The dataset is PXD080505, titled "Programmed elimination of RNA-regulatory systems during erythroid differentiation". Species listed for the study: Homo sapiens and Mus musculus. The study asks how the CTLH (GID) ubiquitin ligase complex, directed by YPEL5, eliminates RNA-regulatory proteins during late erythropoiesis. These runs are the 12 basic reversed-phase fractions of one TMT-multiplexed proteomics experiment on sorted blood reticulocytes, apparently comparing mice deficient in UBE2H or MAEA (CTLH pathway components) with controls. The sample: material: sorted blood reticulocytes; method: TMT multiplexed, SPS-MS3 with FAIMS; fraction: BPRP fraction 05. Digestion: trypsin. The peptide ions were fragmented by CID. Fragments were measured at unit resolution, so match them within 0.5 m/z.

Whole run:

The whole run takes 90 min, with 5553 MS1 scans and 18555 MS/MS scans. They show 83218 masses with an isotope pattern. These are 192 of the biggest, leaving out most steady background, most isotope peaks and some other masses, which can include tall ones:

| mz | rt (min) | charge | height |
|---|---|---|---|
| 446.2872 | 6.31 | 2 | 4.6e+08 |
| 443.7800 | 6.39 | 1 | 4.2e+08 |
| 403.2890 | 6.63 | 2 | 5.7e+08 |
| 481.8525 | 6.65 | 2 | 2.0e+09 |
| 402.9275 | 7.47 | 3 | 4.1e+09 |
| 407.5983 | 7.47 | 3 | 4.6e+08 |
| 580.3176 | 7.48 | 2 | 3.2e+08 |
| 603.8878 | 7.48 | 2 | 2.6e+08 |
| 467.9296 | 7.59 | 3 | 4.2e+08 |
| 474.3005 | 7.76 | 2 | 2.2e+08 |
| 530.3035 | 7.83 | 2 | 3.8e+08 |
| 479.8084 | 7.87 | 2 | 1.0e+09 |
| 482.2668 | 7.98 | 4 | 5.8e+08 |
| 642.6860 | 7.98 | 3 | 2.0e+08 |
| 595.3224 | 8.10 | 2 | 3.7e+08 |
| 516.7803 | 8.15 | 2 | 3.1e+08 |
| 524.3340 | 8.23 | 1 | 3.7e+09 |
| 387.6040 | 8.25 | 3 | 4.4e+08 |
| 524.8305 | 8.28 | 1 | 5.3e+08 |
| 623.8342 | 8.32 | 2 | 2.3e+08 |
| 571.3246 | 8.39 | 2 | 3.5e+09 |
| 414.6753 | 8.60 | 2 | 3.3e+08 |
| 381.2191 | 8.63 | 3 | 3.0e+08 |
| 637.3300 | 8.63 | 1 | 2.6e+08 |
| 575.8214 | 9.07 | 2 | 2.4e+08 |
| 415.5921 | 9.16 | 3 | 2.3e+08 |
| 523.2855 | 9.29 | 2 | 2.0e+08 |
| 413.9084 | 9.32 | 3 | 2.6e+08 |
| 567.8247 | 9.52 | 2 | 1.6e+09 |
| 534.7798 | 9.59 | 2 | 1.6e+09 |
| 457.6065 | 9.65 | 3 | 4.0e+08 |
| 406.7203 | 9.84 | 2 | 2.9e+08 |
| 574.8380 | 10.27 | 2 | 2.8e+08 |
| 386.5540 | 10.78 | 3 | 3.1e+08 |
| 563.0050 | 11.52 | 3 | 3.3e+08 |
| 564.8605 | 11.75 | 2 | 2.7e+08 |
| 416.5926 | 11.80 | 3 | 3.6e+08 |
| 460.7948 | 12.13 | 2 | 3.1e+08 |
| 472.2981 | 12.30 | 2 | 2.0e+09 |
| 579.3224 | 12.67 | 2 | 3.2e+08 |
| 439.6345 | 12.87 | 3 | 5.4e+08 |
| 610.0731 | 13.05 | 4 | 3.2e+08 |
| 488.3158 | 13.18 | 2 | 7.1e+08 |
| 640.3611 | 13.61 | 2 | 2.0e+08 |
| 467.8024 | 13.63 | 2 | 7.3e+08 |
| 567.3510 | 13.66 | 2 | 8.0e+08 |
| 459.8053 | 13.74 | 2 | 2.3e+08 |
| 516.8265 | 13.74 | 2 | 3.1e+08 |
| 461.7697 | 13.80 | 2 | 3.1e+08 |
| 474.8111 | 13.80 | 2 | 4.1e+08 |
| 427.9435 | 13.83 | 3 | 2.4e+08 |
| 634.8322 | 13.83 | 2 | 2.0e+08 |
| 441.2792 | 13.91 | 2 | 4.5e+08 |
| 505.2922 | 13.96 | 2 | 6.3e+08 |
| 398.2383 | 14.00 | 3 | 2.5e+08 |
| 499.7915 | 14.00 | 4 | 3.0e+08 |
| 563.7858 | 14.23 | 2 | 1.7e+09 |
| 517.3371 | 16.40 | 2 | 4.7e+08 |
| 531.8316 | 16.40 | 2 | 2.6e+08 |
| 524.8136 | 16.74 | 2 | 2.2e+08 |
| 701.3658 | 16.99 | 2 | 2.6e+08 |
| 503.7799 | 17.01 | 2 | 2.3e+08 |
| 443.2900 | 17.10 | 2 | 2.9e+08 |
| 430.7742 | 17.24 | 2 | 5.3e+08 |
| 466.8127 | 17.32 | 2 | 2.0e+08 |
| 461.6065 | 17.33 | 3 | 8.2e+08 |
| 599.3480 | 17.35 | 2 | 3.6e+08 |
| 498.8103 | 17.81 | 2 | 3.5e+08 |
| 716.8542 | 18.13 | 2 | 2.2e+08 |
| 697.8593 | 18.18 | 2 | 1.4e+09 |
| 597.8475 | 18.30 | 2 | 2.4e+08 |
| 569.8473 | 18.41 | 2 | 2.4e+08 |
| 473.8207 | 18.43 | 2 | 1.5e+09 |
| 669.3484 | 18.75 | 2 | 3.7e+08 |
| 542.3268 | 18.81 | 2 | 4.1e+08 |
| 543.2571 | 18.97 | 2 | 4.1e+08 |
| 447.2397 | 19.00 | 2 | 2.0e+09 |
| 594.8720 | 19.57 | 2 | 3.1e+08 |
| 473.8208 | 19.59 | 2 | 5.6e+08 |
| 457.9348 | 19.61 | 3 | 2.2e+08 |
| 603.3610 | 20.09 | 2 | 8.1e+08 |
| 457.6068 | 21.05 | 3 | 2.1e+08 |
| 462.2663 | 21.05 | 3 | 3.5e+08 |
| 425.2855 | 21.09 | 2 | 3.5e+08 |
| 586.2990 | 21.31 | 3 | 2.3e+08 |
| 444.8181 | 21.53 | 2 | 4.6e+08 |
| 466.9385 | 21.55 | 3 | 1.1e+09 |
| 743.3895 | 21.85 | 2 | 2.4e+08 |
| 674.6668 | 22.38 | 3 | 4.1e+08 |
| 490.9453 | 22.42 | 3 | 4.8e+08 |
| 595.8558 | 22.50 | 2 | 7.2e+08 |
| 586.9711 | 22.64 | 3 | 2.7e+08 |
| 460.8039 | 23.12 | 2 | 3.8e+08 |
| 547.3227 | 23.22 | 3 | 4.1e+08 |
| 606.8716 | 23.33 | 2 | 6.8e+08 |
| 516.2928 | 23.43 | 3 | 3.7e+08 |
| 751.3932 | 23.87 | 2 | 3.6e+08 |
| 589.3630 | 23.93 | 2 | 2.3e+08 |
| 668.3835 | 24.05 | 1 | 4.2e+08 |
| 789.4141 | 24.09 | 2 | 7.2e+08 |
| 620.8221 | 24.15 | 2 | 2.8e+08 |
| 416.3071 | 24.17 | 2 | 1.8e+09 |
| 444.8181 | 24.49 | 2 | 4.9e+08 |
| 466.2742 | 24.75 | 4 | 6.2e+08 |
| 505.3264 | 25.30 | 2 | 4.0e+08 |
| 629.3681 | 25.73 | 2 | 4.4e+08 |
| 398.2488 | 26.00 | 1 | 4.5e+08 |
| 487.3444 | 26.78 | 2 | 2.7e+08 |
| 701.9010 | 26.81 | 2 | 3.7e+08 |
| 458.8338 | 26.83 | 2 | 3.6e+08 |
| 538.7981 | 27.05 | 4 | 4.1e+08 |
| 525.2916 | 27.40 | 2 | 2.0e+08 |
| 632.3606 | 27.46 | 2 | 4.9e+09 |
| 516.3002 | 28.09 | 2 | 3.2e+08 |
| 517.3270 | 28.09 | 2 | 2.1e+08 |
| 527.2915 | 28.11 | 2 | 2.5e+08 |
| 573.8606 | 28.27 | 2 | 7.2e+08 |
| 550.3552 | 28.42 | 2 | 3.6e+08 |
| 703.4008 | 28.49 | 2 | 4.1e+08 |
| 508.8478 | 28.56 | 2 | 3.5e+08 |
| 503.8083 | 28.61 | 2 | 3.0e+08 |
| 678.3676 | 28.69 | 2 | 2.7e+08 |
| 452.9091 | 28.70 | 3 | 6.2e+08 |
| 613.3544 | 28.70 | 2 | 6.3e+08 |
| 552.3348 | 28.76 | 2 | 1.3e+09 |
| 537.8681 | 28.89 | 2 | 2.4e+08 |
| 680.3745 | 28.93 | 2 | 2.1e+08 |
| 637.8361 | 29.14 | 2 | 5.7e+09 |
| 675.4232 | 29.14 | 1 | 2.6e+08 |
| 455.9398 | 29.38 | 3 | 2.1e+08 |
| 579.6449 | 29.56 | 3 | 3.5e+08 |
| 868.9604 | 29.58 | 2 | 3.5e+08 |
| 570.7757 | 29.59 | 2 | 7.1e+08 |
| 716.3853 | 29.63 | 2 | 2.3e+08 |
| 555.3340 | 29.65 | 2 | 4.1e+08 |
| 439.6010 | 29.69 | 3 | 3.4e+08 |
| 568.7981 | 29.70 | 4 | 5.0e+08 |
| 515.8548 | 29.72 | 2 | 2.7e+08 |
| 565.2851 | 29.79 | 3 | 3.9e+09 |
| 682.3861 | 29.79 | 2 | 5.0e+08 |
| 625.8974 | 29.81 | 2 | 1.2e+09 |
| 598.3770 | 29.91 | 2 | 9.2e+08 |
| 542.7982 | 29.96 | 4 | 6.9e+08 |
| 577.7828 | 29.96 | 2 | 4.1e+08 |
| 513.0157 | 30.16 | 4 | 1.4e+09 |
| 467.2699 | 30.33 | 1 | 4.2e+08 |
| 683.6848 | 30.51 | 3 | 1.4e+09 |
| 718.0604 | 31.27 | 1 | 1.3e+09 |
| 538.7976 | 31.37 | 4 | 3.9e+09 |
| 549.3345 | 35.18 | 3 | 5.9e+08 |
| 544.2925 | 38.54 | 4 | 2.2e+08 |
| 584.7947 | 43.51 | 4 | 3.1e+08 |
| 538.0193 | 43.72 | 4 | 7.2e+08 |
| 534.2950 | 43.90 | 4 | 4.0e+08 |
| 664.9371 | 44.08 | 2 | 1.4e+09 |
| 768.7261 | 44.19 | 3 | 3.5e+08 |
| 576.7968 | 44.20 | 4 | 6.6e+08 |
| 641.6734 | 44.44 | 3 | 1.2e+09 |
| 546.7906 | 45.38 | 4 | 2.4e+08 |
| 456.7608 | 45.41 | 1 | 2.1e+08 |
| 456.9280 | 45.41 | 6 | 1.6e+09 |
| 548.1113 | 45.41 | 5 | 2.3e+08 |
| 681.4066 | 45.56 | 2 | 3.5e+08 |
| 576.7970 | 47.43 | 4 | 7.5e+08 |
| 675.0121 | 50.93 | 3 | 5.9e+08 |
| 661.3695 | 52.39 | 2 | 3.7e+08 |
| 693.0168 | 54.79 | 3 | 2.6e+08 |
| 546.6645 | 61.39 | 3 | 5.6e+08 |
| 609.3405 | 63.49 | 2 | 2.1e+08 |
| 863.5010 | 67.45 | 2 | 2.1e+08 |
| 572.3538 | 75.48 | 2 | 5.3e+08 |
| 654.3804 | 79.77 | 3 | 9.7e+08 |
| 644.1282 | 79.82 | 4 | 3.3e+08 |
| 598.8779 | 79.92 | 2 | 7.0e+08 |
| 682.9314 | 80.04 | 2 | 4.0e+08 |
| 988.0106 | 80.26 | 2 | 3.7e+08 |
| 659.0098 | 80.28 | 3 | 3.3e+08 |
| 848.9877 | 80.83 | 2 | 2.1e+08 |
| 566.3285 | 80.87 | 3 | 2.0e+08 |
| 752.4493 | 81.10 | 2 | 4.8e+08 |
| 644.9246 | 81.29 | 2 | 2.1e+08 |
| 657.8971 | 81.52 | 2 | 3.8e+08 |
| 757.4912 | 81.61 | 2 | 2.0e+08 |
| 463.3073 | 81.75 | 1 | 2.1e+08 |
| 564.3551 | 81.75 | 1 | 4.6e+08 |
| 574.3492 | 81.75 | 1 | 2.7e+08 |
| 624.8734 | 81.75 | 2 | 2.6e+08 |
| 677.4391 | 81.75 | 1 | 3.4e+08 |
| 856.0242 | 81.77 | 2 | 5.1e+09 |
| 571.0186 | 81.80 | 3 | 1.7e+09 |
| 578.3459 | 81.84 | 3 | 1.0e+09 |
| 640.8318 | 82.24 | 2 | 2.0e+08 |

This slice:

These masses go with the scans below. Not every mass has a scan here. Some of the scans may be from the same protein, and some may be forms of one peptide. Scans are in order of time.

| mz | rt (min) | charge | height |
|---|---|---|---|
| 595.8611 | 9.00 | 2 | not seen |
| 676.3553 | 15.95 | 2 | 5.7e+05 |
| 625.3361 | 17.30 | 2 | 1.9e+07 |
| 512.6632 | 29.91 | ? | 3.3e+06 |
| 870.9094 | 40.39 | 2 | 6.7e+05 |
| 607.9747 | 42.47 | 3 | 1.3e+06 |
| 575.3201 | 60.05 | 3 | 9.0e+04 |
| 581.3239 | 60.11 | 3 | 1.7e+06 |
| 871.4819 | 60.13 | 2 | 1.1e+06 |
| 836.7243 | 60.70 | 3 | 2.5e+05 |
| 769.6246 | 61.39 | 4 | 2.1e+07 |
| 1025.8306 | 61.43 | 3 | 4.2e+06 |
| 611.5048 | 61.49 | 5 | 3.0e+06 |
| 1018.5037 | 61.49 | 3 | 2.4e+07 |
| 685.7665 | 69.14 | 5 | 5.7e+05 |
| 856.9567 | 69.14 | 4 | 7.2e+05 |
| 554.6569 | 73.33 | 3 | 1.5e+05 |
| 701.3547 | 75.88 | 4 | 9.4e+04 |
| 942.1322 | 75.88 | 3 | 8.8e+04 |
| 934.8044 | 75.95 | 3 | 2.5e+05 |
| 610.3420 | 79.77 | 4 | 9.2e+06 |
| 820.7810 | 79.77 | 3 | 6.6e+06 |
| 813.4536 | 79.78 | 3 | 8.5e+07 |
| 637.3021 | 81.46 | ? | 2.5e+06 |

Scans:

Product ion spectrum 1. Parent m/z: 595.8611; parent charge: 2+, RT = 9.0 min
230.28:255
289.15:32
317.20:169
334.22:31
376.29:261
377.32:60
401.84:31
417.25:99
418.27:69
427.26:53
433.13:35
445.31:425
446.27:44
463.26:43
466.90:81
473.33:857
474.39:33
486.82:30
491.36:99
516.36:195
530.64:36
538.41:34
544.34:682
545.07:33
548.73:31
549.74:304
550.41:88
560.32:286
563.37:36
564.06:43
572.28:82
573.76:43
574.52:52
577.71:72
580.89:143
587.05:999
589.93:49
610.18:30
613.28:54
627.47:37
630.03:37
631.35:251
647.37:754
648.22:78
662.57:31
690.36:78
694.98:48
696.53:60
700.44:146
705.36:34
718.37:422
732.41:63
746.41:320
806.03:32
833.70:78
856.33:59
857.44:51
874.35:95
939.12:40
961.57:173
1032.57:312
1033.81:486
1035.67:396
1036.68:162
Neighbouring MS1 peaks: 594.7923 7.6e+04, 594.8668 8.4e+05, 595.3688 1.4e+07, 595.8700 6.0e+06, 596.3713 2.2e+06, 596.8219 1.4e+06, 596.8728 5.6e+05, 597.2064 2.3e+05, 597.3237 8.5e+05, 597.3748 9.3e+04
Best candidate: (+229.16)-SQVSSPK(+229.16) - 0.99
Protein: Protein FAM193B (Fam193b, Q3U2K0)
Identified fragments: {"289.15": "a1", "317.20": "b1", "376.29": "y1", "377.32": "y1 iso1", "417.25": "a2", "427.26": "b2-H2O", "445.31": "b2", "446.27": "b2 iso1", "473.33": "y2", "474.39": "y2 iso1", "516.36": "a3", "544.34": "b3", "560.32": "y3", "587.05": "p-H2O++", "613.28": "b4-H2O", "631.35": "b4", "647.37": "y4", "648.22": "y4 iso1", "690.36": "a5", "700.44": "b5-H2O", "718.37": "b5", "746.41": "y5"}

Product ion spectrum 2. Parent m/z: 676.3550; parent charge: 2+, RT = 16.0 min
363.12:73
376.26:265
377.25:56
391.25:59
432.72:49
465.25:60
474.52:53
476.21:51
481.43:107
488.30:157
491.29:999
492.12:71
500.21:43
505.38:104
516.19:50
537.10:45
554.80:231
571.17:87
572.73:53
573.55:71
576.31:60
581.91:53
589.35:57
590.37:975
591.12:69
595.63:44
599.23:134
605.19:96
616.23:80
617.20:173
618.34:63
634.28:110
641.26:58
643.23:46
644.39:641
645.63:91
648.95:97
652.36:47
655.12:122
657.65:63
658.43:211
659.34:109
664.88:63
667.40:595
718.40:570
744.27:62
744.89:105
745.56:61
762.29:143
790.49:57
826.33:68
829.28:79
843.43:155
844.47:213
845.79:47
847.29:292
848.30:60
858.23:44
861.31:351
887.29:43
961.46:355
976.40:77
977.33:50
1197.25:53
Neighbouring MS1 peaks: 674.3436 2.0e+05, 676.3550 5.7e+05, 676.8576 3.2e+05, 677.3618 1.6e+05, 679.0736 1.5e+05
Best candidate: ATAFNEQVDK(+229.16) - 0.99
Protein: Replication protein A 70 kDa DNA-binding subunit (Rpa1, Q8VEE4)
Identified fragments: {"363.12": "a4", "376.26": "y1", "377.25": "y1 iso1", "391.25": "b4", "481.43": "y6++", "491.29": "y2", "492.12": "y2 iso1", "554.80": "y7++", "590.37": "y3", "616.23": "b6-H2O", "617.20": "b6-NH3", "618.34": "b6-NH3 iso1", "634.28": "b6", "667.40": "p-H2O++", "718.40": "y4", "744.27": "b7-H2O", "762.29": "b7", "843.43": "b8-H2O", "861.31": "b8", "961.46": "y6", "976.40": "b9", "977.33": "b9 iso1"}

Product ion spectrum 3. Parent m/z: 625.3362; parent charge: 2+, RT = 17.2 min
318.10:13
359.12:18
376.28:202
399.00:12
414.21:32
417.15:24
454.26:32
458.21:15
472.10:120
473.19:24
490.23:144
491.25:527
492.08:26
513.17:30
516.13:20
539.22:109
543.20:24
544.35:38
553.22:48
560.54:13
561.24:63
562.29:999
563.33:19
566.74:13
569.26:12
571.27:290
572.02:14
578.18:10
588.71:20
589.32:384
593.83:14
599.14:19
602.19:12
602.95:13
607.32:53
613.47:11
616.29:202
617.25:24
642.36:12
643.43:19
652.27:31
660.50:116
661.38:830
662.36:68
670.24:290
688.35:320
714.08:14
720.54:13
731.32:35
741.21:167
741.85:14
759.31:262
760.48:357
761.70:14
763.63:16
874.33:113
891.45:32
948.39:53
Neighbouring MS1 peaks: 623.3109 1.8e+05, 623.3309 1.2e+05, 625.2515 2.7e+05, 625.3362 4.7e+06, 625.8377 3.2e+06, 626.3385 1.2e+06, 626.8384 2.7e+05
Best candidate: ATEGMVVADK(+229.16) - 0.99
Protein: Proteasome subunit beta type-7 (Psmb7, P70195)
Identified fragments: {"376.28": "y1", "472.10": "b5-H2O", "490.23": "b5", "491.25": "y2", "492.08": "y2 iso1", "539.22": "y8++", "544.35": "y3-H2O", "561.24": "a6", "562.29": "y3", "563.33": "y3 iso1", "571.27": "b6-H2O", "589.32": "b6", "616.29": "p-H2O++", "661.38": "y4", "662.36": "y4 iso1", "670.24": "b7-H2O", "688.35": "b7", "731.32": "a8", "741.21": "b8-H2O", "759.31": "b8", "760.48": "y5", "874.33": "b9", "891.45": "y6", "948.39": "y7"}

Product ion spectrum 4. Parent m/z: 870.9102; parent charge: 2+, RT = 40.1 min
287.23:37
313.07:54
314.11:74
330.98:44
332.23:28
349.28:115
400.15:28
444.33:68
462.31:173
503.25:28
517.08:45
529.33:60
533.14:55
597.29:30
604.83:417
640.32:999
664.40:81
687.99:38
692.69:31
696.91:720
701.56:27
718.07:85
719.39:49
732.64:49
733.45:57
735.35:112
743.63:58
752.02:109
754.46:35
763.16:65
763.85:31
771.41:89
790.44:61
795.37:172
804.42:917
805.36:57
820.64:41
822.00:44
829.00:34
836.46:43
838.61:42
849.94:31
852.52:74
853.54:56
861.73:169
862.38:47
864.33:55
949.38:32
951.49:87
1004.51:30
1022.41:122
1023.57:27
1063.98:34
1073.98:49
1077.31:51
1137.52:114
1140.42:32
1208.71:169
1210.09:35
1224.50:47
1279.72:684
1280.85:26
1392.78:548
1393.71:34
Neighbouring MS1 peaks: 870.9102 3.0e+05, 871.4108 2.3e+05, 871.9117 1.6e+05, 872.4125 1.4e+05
Best candidate: (+229.16)-GTEFAESADAALQSD - 0.99
Protein: Glycophorin-C (Gypc, Q78HU7)
Identified fragments: {"287.23": "b1", "349.28": "y3", "444.33": "y4-H2O", "462.31": "y4", "664.40": "b4", "719.39": "y7", "735.35": "b5", "790.44": "y8", "836.46": "a6", "861.73": "p-H2O++", "951.49": "b7", "1004.51": "b8-H2O", "1022.41": "b8", "1023.57": "b8 iso1", "1137.52": "b9", "1208.71": "b10", "1279.72": "b11", "1280.85": "b11 iso1", "1392.78": "b12", "1393.71": "b12 iso1"}

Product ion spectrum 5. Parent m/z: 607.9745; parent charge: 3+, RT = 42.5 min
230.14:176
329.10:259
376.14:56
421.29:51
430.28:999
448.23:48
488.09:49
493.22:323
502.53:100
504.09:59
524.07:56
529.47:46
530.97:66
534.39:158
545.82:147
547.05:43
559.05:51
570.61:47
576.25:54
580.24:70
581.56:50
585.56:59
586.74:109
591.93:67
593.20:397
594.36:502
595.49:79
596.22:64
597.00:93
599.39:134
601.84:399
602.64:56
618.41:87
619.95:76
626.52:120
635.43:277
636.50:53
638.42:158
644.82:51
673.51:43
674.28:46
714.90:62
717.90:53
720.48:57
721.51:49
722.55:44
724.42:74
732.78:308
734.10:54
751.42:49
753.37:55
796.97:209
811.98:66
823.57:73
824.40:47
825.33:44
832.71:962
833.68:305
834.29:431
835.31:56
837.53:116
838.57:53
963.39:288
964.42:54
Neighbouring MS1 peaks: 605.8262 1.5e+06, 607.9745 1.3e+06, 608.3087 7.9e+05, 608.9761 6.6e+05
Best candidate: (+229.16)-SMVAVMDSDTTGK(+229.16), carrying a sodium ion in place of a proton (+21.982 Da) at an undetermined site - 0.90
Protein: Calpain small subunit 1 (Capns1, O88456)
Identified fragments: {"430.28": "b2-H2O", "448.23": "b2", "493.22": "b7++", "534.39": "y3", "594.36": "b9++", "618.41": "b4", "635.43": "y4", "636.50": "y4 iso1", "638.42": "y10++", "753.37": "y12++", "837.53": "y6", "838.57": "y6 iso1"}

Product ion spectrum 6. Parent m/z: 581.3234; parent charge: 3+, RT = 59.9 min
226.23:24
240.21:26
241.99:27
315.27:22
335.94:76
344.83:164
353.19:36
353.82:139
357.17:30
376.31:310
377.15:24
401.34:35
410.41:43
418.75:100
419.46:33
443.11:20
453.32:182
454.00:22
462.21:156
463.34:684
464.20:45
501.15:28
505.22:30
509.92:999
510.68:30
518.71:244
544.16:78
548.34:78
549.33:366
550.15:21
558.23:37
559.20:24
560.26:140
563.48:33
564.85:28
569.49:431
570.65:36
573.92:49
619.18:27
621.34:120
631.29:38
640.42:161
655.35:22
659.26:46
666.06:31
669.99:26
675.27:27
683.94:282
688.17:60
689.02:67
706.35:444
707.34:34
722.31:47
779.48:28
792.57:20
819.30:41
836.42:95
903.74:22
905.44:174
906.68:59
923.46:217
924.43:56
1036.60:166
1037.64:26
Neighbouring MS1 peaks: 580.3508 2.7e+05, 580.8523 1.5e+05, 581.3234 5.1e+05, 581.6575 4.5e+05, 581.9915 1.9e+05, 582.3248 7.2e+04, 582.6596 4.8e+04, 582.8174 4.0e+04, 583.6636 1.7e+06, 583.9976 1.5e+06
Best candidate: (+229.16)-FMITGGSLQDSK(+229.16) - 0.99
Protein: Deoxyribonuclease TATDN1 (Tatdn1, Q6P8M1)
Identified fragments: {"353.82": "y4++", "376.31": "y1", "418.75": "b6++", "453.32": "b7-H2O++", "462.21": "b7++", "463.34": "y2", "464.20": "y2 iso1", "509.92": "b8-H2O++", "518.71": "b8++", "560.26": "y3-H2O", "621.34": "b3", "640.42": "b10++", "706.35": "y4", "707.34": "y4 iso1", "722.31": "b4", "779.48": "b5", "836.42": "b6", "905.44": "b7-H2O", "923.46": "b7", "924.43": "b7 iso1", "1036.60": "b8", "1037.64": "b8 iso1"}

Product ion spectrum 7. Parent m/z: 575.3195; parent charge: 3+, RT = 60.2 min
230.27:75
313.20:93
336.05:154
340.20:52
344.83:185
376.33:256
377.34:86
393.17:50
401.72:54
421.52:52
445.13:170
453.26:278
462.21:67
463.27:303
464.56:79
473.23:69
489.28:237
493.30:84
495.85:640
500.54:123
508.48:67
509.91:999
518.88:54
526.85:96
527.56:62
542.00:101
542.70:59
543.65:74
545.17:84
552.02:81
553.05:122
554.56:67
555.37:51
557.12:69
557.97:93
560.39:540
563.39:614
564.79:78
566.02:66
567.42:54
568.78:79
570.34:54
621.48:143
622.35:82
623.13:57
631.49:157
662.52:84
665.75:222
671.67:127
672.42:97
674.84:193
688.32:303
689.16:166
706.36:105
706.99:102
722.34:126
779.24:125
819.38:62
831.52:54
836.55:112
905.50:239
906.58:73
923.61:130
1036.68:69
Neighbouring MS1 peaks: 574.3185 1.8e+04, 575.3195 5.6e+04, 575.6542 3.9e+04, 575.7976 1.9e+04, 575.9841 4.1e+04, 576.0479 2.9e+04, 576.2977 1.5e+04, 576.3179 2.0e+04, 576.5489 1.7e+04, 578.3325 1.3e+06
Compared with scan 6, the neutral mass is about 18.01 Da lighter. Shared peaks include scan 6's b4, b6, b7, b7++, b8, b8++, y1 and y2. Shifted by that mass, divided by the ion's charge: scan 6's b10++ to 631.49, y4 to 688.32, y4++ to 344.83.
Best candidate: (+229.16)-FMITGGSLQD(-18.01)SK(+229.16) - 0.80; (+229.16)-FMITGGSLQDS(-18.01)K(+229.16) - 0.10
Same sequence; the site is what is uncertain.
Protein: Deoxyribonuclease TATDN1 (Tatdn1, Q6P8M1)
Identified fragments (top candidate): {"344.83": "y4++", "376.33": "y1", "445.13": "y6++", "453.26": "b7-H2O++", "462.21": "b7++", "463.27": "y2", "473.23": "y7++", "508.48": "b2", "509.91": "b8-H2O++", "518.88": "b8++", "560.39": "y3", "621.48": "b3", "631.49": "b10++", "674.84": "b11++ or y11++", "688.32": "y4", "689.16": "y4 iso1", "722.34": "b4", "836.55": "b6", "905.50": "b7-H2O", "906.58": "b7-H2O iso1", "923.61": "b7", "1036.68": "b8"}

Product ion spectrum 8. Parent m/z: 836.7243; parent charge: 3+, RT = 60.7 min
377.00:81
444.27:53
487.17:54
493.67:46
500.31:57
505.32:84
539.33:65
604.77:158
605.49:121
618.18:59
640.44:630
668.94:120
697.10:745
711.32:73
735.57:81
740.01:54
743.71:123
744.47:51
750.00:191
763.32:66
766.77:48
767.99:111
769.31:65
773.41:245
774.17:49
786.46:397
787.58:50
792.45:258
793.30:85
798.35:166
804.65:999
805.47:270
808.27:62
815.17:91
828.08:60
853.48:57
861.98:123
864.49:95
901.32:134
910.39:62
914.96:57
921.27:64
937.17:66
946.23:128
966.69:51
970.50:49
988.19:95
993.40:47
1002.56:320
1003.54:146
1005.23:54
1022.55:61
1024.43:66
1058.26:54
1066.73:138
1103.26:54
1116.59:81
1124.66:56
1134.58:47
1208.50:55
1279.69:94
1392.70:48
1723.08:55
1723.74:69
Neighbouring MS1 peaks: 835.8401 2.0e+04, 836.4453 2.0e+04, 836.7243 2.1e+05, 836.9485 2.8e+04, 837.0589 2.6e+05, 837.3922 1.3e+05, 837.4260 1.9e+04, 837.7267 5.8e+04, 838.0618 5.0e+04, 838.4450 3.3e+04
Against scan 4, this peptide measures about 767.35 Da heavier. Shared peaks include scan 4's b5, b8, b10, b11 and b12. Moved by the same mass: scan 4's y3 to 1116.59 (y11 here).
Best candidate: (+229.16)-GTEFAESADAALQSDPALQDAGD - 0.99
Protein: Glycophorin-C (Gypc, Q78HU7)
Identified fragments: {"377.00": "y4", "487.17": "y5-H2O", "505.32": "y5", "604.77": "b10++", "618.18": "y6", "640.44": "b11++", "697.10": "b12++", "735.57": "b5", "769.31": "y8-NH3", "786.46": "y8", "787.58": "y8 iso1", "804.65": "b14++", "861.98": "b15++", "864.49": "b6", "901.32": "y9", "910.39": "b16++", "937.17": "b17-H2O++", "946.23": "b17++", "970.50": "y10-H2O", "1002.56": "b18++", "1022.55": "b8", "1066.73": "b19++", "1116.59": "y11", "1208.50": "b10", "1279.69": "b11", "1392.70": "b12"}

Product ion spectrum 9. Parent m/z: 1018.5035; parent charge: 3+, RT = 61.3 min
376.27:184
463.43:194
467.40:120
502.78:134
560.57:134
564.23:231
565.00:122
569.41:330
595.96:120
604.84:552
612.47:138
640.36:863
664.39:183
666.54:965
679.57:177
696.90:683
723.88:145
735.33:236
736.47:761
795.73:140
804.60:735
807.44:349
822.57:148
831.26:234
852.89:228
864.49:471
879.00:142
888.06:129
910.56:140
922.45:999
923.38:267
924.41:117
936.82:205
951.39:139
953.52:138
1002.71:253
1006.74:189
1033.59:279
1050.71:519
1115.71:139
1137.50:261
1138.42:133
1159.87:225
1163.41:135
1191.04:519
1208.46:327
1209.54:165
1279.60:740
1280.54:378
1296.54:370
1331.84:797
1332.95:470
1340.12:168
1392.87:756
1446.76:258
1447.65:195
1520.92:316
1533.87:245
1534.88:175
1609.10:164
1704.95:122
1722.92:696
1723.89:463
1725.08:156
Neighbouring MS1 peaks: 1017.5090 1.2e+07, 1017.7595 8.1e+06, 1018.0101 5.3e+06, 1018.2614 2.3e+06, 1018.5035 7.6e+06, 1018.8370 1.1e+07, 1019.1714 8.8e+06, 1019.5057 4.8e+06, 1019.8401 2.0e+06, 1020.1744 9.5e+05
Relative to scan 8, this peptide measures about 545.34 Da heavier. The peaks in common include scan 8's b5, b6, b10, b11, b12, b14++, b16++ and b18++. Moved by the same mass: scan 8's y4 to 922.45 (y7 here), y5 to 1050.71 (y8 here), y8 to 1331.84 (y11 here), y9 to 1446.76 (y12 here).
Best candidate: (+229.16)-GTEFAESADAALQSDPALQDAGDTSK(+229.16) - 0.99
Protein: Glycophorin-C (Gypc, Q78HU7)
Identified fragments: {"376.27": "y1", "463.43": "y2", "564.23": "y3", "664.39": "b4", "666.54": "y11++", "679.57": "y4", "723.88": "y12++", "735.33": "b5", "736.47": "y5", "795.73": "b14-H2O++", "804.60": "b14++", "807.44": "y6", "822.57": "y14-H2O++", "852.89": "b15-H2O++", "864.49": "b6", "879.00": "y15-H2O++", "888.06": "y15++", "910.56": "b16++", "922.45": "y7", "923.38": "y7 iso1", "951.39": "b7", "1002.71": "b18++", "1033.59": "y8-NH3", "1050.71": "y8", "1137.50": "b9", "1138.42": "b9 iso1", "1159.87": "b21++ or y21++", "1208.46": "b10", "1209.54": "b10 iso1", "1279.60": "b11", "1280.54": "b11 iso1", "1296.54": "b24++", "1331.84": "y11", "1332.95": "y11 iso1", "1392.87": "b12", "1446.76": "y12", "1447.65": "y12 iso1", "1520.92": "b13", "1533.87": "y13", "1534.88": "y13 iso1", "1704.95": "b15-H2O", "1722.92": "b15", "1723.89": "b15 iso1"}

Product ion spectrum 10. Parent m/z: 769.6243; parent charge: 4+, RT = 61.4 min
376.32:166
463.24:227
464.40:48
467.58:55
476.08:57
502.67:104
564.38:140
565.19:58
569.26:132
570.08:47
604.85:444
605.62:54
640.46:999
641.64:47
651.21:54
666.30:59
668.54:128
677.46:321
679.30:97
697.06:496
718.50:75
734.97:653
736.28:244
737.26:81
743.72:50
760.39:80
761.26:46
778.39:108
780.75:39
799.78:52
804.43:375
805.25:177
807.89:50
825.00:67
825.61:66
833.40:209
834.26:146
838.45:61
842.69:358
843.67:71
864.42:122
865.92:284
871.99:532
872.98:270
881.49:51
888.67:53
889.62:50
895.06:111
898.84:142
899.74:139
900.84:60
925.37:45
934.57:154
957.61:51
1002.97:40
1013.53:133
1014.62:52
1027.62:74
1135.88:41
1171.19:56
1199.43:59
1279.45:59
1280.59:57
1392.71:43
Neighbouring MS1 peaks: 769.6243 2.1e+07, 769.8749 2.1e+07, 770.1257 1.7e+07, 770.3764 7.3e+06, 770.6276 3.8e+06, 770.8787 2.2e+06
Against scan 9, the neutral mass is about 21.98 Da heavier. The peaks in common include that scan's b12, b14++, y1, y2, y3, y4, y5 and y11++. Moved by the same mass, divided by the ion's charge: scan 9's b18++ to 1013.53, y12++ to 734.97, y15++ to 898.84.
Best candidate: (+229.16)-GTEFAESADAALQSDPALQDAGDTSK(+229.16) with a sodium ion in place of a proton (+21.982 Da) (unlocalised) - 0.90
Protein: Glycophorin-C (Gypc, Q78HU7)
Identified fragments: {"376.32": "y1", "463.24": "y2", "464.40": "y2 iso1", "564.38": "y3", "565.19": "y3 iso1", "569.26": "b9++", "604.85": "b10++", "640.46": "b11++", "666.30": "y11++", "679.30": "y4", "697.06": "b12++", "734.97": "y12++", "736.28": "y5", "737.26": "y5 iso1", "778.39": "y13++", "804.43": "b14++", "833.40": "y14-H2O++", "842.69": "y14++", "864.42": "b6", "898.84": "y15++", "934.57": "y16++", "1013.53": "b18++", "1027.62": "y18++", "1279.45": "b11", "1280.59": "b11 iso1", "1392.71": "b12"}

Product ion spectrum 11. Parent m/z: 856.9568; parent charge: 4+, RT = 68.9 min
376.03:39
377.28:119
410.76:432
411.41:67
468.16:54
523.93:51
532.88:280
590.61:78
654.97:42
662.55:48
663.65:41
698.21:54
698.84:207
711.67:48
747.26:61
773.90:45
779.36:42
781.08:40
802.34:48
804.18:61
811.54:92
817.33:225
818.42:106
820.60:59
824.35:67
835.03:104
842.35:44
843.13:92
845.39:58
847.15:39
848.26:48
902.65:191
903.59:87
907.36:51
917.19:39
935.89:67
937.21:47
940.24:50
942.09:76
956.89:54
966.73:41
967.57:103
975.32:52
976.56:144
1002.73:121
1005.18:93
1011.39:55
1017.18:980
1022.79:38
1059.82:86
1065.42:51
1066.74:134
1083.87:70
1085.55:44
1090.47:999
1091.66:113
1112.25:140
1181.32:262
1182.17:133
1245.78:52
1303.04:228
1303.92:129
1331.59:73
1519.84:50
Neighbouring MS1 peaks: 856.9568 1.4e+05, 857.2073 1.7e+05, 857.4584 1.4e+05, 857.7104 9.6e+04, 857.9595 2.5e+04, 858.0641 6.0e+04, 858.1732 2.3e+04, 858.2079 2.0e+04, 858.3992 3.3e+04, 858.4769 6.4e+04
Best candidate: (+229.16)-FPEEDEILEK(+229.16)DEALEDEDSK(+229.16)K(+229.16) - 0.99
Protein: Eukaryotic translation initiation factor 2 subunit 2 (Eif2s2, Q99L45)
Identified fragments: {"377.28": "b1", "410.76": "y3++", "532.88": "y5++", "654.97": "y7++", "698.84": "y12+++", "811.54": "y10++", "817.33": "y15+++", "820.60": "y3", "902.65": "b11++", "976.56": "b6", "1002.73": "b13++", "1017.18": "y20+++ or b20+++", "1112.25": "y13++", "1181.32": "b16++", "1245.78": "b17++", "1303.04": "b18++", "1331.59": "b9"}

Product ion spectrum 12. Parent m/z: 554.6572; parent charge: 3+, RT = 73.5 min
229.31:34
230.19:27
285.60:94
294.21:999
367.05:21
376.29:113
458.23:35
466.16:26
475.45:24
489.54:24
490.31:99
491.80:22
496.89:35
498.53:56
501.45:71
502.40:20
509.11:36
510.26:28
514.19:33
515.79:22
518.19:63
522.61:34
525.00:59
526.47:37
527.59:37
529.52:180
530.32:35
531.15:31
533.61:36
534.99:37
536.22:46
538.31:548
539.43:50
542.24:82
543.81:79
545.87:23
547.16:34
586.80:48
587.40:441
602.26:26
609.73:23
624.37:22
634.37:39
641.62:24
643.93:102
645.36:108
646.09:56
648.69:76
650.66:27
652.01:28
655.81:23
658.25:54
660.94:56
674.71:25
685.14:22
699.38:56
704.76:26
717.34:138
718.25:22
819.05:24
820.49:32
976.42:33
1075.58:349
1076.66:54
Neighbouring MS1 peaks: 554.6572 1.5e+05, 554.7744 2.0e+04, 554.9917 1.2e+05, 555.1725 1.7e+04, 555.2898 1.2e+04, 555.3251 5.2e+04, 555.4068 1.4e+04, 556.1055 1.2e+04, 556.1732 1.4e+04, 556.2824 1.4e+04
Best candidate: LDFLRPFSVPNK(+229.16) - 0.99
Protein: Proteasome subunit beta type-7 (Psmb7, P70195)
Identified fragments: {"294.21": "y3++", "376.29": "y1", "490.31": "y2", "529.52": "b9-H2O++", "538.31": "b9++", "586.80": "b10++", "587.40": "y3", "643.93": "y9++ or b11++", "645.36": "b5", "717.34": "y10++", "1075.58": "b9", "1076.66": "b9 iso1"}

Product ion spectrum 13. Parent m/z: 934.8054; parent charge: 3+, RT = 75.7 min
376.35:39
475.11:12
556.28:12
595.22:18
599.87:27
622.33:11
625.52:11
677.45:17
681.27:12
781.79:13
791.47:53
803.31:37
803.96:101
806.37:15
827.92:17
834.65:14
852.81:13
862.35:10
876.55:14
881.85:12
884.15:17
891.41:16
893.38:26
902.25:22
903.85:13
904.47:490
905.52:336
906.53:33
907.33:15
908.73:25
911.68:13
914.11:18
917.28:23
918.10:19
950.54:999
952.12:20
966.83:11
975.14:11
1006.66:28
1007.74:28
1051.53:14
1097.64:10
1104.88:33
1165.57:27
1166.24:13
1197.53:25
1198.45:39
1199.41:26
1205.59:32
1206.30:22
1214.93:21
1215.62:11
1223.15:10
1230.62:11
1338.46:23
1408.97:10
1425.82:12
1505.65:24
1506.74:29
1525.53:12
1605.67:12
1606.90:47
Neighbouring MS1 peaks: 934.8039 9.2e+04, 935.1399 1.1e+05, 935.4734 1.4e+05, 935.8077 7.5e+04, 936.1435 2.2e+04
Best candidate: (+229.16)-SYDPVLPPVPDDIDDEEDSVK(+229.16) - 0.99
Protein: MAGUK p55 subfamily member 7 (Mpp7, Q8BVD5)
Identified fragments: {"376.35": "y1", "791.47": "b5", "803.31": "y12++", "904.47": "b6", "905.52": "b6 iso1", "1006.66": "y16++", "1104.88": "y18++", "1165.57": "y8", "1506.74": "b12-H2O"}

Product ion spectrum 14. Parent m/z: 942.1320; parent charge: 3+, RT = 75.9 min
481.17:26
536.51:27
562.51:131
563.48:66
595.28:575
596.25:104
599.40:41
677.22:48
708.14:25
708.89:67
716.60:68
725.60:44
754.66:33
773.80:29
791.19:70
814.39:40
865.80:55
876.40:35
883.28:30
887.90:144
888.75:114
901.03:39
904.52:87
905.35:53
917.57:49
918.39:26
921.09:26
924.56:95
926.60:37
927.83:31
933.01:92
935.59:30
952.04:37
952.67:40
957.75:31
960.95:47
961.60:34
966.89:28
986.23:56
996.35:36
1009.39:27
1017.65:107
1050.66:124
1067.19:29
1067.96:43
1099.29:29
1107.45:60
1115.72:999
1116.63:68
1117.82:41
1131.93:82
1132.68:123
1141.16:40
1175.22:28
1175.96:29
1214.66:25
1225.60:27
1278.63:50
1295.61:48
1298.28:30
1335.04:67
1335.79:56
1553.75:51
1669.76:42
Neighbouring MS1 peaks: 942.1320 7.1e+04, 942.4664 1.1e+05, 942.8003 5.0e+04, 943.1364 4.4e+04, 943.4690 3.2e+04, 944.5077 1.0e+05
Compared with scan 13, the neutral mass is about 21.98 Da heavier. Recurring here: scan 13's b6. Moved by the same mass, divided by the ion's charge: scan 13's y12++ to 814.39, y16++ to 1017.65, y18++ to 1115.72.
Best candidate: (+229.16)-SYDPVLPPVPDDIDDEEDSVK(+229.16) + a sodium ion in place of a proton (+21.982 Da) (site open) - 0.90
Protein: MAGUK p55 subfamily member 7 (Mpp7, Q8BVD5)
Identified fragments: {"562.51": "y3", "595.28": "b3", "596.25": "b3 iso1", "716.60": "b11++", "814.39": "y12++", "887.90": "b14++", "904.52": "b6", "905.35": "b6 iso1", "917.57": "y6-H2O", "918.39": "y6-H2O iso1", "935.59": "y6", "960.95": "y15++", "1017.65": "y16++", "1050.66": "y7", "1067.19": "y17++", "1115.72": "y18++", "1131.93": "b18++", "1278.63": "y9"}

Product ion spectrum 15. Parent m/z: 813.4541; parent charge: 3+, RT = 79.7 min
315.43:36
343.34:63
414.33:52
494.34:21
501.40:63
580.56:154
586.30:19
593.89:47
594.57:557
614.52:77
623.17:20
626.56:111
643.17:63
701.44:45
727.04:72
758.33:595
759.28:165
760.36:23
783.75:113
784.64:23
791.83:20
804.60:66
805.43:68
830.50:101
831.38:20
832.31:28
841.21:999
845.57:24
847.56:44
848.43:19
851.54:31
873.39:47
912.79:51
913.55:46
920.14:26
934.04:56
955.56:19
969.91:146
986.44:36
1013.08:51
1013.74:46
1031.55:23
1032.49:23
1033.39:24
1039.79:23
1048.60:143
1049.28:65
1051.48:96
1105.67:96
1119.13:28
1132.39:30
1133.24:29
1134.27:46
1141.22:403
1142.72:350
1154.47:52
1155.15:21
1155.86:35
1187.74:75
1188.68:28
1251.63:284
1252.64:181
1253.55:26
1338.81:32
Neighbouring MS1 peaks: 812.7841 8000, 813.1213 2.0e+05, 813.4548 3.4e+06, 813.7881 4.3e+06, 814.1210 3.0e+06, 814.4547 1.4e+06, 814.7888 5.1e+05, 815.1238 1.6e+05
Best candidate: (+229.16)-LASLSEK(+229.16)PPAIDWAYYR - 0.99
Protein: ATP synthase peripheral stalk subunit d, mitochondrial (Atp5pd, Q9DCX2)
Identified fragments: {"343.34": "b1", "414.33": "b2", "501.40": "b3", "594.57": "b7++", "614.52": "b4", "626.56": "y10++", "643.17": "b8++", "701.44": "b5", "727.04": "b10++", "758.33": "y5", "759.28": "y5 iso1", "783.75": "b11++", "830.50": "b6", "831.38": "b6 iso1", "841.21": "b12++", "873.39": "y6", "934.04": "b13++", "969.91": "b14++ or y14++", "986.44": "y7", "1013.08": "y15++", "1048.60": "y16++", "1051.48": "b15++", "1187.74": "b7", "1188.68": "b7 iso1", "1251.63": "y10", "1252.64": "y10 iso1"}

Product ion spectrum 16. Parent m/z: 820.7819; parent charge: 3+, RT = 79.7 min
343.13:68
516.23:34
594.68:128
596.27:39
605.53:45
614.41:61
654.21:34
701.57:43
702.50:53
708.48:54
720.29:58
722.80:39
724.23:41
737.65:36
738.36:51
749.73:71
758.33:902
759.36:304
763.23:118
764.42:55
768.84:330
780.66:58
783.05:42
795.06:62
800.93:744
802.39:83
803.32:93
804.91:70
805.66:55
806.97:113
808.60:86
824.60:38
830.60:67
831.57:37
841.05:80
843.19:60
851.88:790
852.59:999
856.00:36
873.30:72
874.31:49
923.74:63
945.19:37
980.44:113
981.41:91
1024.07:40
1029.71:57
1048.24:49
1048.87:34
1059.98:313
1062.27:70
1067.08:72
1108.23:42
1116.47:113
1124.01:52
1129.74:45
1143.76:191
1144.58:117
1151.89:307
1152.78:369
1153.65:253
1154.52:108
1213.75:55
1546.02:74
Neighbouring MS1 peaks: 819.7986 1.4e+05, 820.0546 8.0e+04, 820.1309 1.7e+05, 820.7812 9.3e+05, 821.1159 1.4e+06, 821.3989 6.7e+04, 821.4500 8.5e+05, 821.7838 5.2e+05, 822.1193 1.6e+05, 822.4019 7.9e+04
Against scan 15, this peptide measures about 21.98 Da heavier. The peaks in common include scan 15's b1, b4, b5, y5 and y6. Shifted by that mass, divided by the ion's charge: that scan's b7++ to 605.53, b12++ to 851.88, b13++ to 945.19, b15++ to 1062.27, y15++ to 1024.07.
Best candidate: (+229.16)-LASLSEK(+229.16)PPAIDWAYYR + a sodium ion in place of a proton (+21.982 Da) (site open) - 0.90
Protein: ATP synthase peripheral stalk subunit d, mitochondrial (Atp5pd, Q9DCX2)
Identified fragments: {"343.13": "b1", "605.53": "b7++", "614.41": "b4", "701.57": "b5", "702.50": "b9++", "758.33": "y5", "759.36": "y5 iso1", "804.91": "y11++", "851.88": "b12++", "873.30": "y6", "874.31": "y6 iso1", "945.19": "b13++", "980.44": "y14++ or b14++", "1024.07": "y15++", "1059.98": "y16++", "1062.27": "b15++", "1143.76": "b16++"}

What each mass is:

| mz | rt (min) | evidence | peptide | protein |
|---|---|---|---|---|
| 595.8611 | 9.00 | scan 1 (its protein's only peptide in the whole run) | (+229.16)-SQVSSPK(+229.16) | Fam193b (rests on one peptide) |
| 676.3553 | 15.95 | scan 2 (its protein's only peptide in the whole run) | ATAFNEQVDK(+229.16) | Rpa1 (rests on one peptide) |
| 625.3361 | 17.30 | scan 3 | ATEGMVVADK(+229.16) | Psmb7 |
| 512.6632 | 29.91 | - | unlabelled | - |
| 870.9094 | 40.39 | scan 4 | (+229.16)-GTEFAESADAALQSD | Gypc |
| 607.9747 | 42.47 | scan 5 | (+229.16)-SMVAVMDSDTTGK(+229.16) + a sodium ion in place of a proton (+21.982 Da) (site open) | Capns1 |
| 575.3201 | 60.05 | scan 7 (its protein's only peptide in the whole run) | (+229.16)-FMITGGSLQD(-18.01)SK(+229.16) (site uncertain) | Tatdn1 (rests on one peptide) |
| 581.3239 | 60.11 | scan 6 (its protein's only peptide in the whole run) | (+229.16)-FMITGGSLQDSK(+229.16) | Tatdn1 (rests on one peptide) |
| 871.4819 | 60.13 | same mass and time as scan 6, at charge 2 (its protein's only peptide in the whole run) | (+229.16)-FMITGGSLQDSK(+229.16) | Tatdn1 (rests on one peptide) |
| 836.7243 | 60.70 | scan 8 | (+229.16)-GTEFAESADAALQSDPALQDAGD | Gypc |
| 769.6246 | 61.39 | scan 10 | (+229.16)-GTEFAESADAALQSDPALQDAGDTSK(+229.16) with a sodium ion in place of a proton (+21.982 Da) (unlocalised) | Gypc |
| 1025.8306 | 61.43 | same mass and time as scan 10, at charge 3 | (+229.16)-GTEFAESADAALQSDPALQDAGDTSK(+229.16) with a sodium ion in place of a proton (+21.982 Da); the site is not settled | Gypc |
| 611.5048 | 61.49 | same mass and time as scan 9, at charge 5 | (+229.16)-GTEFAESADAALQSDPALQDAGDTSK(+229.16) | Gypc |
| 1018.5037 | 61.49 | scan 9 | (+229.16)-GTEFAESADAALQSDPALQDAGDTSK(+229.16) | Gypc |
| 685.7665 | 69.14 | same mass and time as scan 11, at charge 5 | (+229.16)-FPEEDEILEK(+229.16)DEALEDEDSK(+229.16)K(+229.16) | Eif2s2 |
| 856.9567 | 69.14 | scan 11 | (+229.16)-FPEEDEILEK(+229.16)DEALEDEDSK(+229.16)K(+229.16) | Eif2s2 |
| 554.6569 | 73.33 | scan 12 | LDFLRPFSVPNK(+229.16) | Psmb7 |
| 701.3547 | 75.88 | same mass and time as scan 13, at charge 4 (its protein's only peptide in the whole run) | (+229.16)-SYDPVLPPVPDDIDDEEDSVK(+229.16) | Mpp7 (rests on one peptide) |
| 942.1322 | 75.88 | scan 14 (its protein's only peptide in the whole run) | (+229.16)-SYDPVLPPVPDDIDDEEDSVK(+229.16) plus a sodium ion in place of a proton (+21.982 Da), site not determined | Mpp7 (rests on one peptide) |
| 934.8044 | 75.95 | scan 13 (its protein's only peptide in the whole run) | (+229.16)-SYDPVLPPVPDDIDDEEDSVK(+229.16) | Mpp7 (rests on one peptide) |
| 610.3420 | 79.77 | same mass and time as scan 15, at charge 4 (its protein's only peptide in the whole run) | (+229.16)-LASLSEK(+229.16)PPAIDWAYYR | Atp5pd (rests on one peptide) |
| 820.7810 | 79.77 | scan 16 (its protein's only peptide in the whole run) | (+229.16)-LASLSEK(+229.16)PPAIDWAYYR with a sodium ion in place of a proton (+21.982 Da) (unlocalised) | Atp5pd (rests on one peptide) |
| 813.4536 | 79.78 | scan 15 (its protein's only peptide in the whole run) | (+229.16)-LASLSEK(+229.16)PPAIDWAYYR | Atp5pd (rests on one peptide) |
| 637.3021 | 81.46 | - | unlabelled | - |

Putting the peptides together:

- Scans 3 and 12: 2 peptides of Proteasome subunit beta type-7 (Psmb7, P70195). These scans cover residues 63-72 and 226-237 of its 277 residues.
- Scans 4, 8, 9 and 10: 3 peptides of Glycophorin-C (Gypc, Q78HU7). These scans cover residues 65-90 of its 95 residues.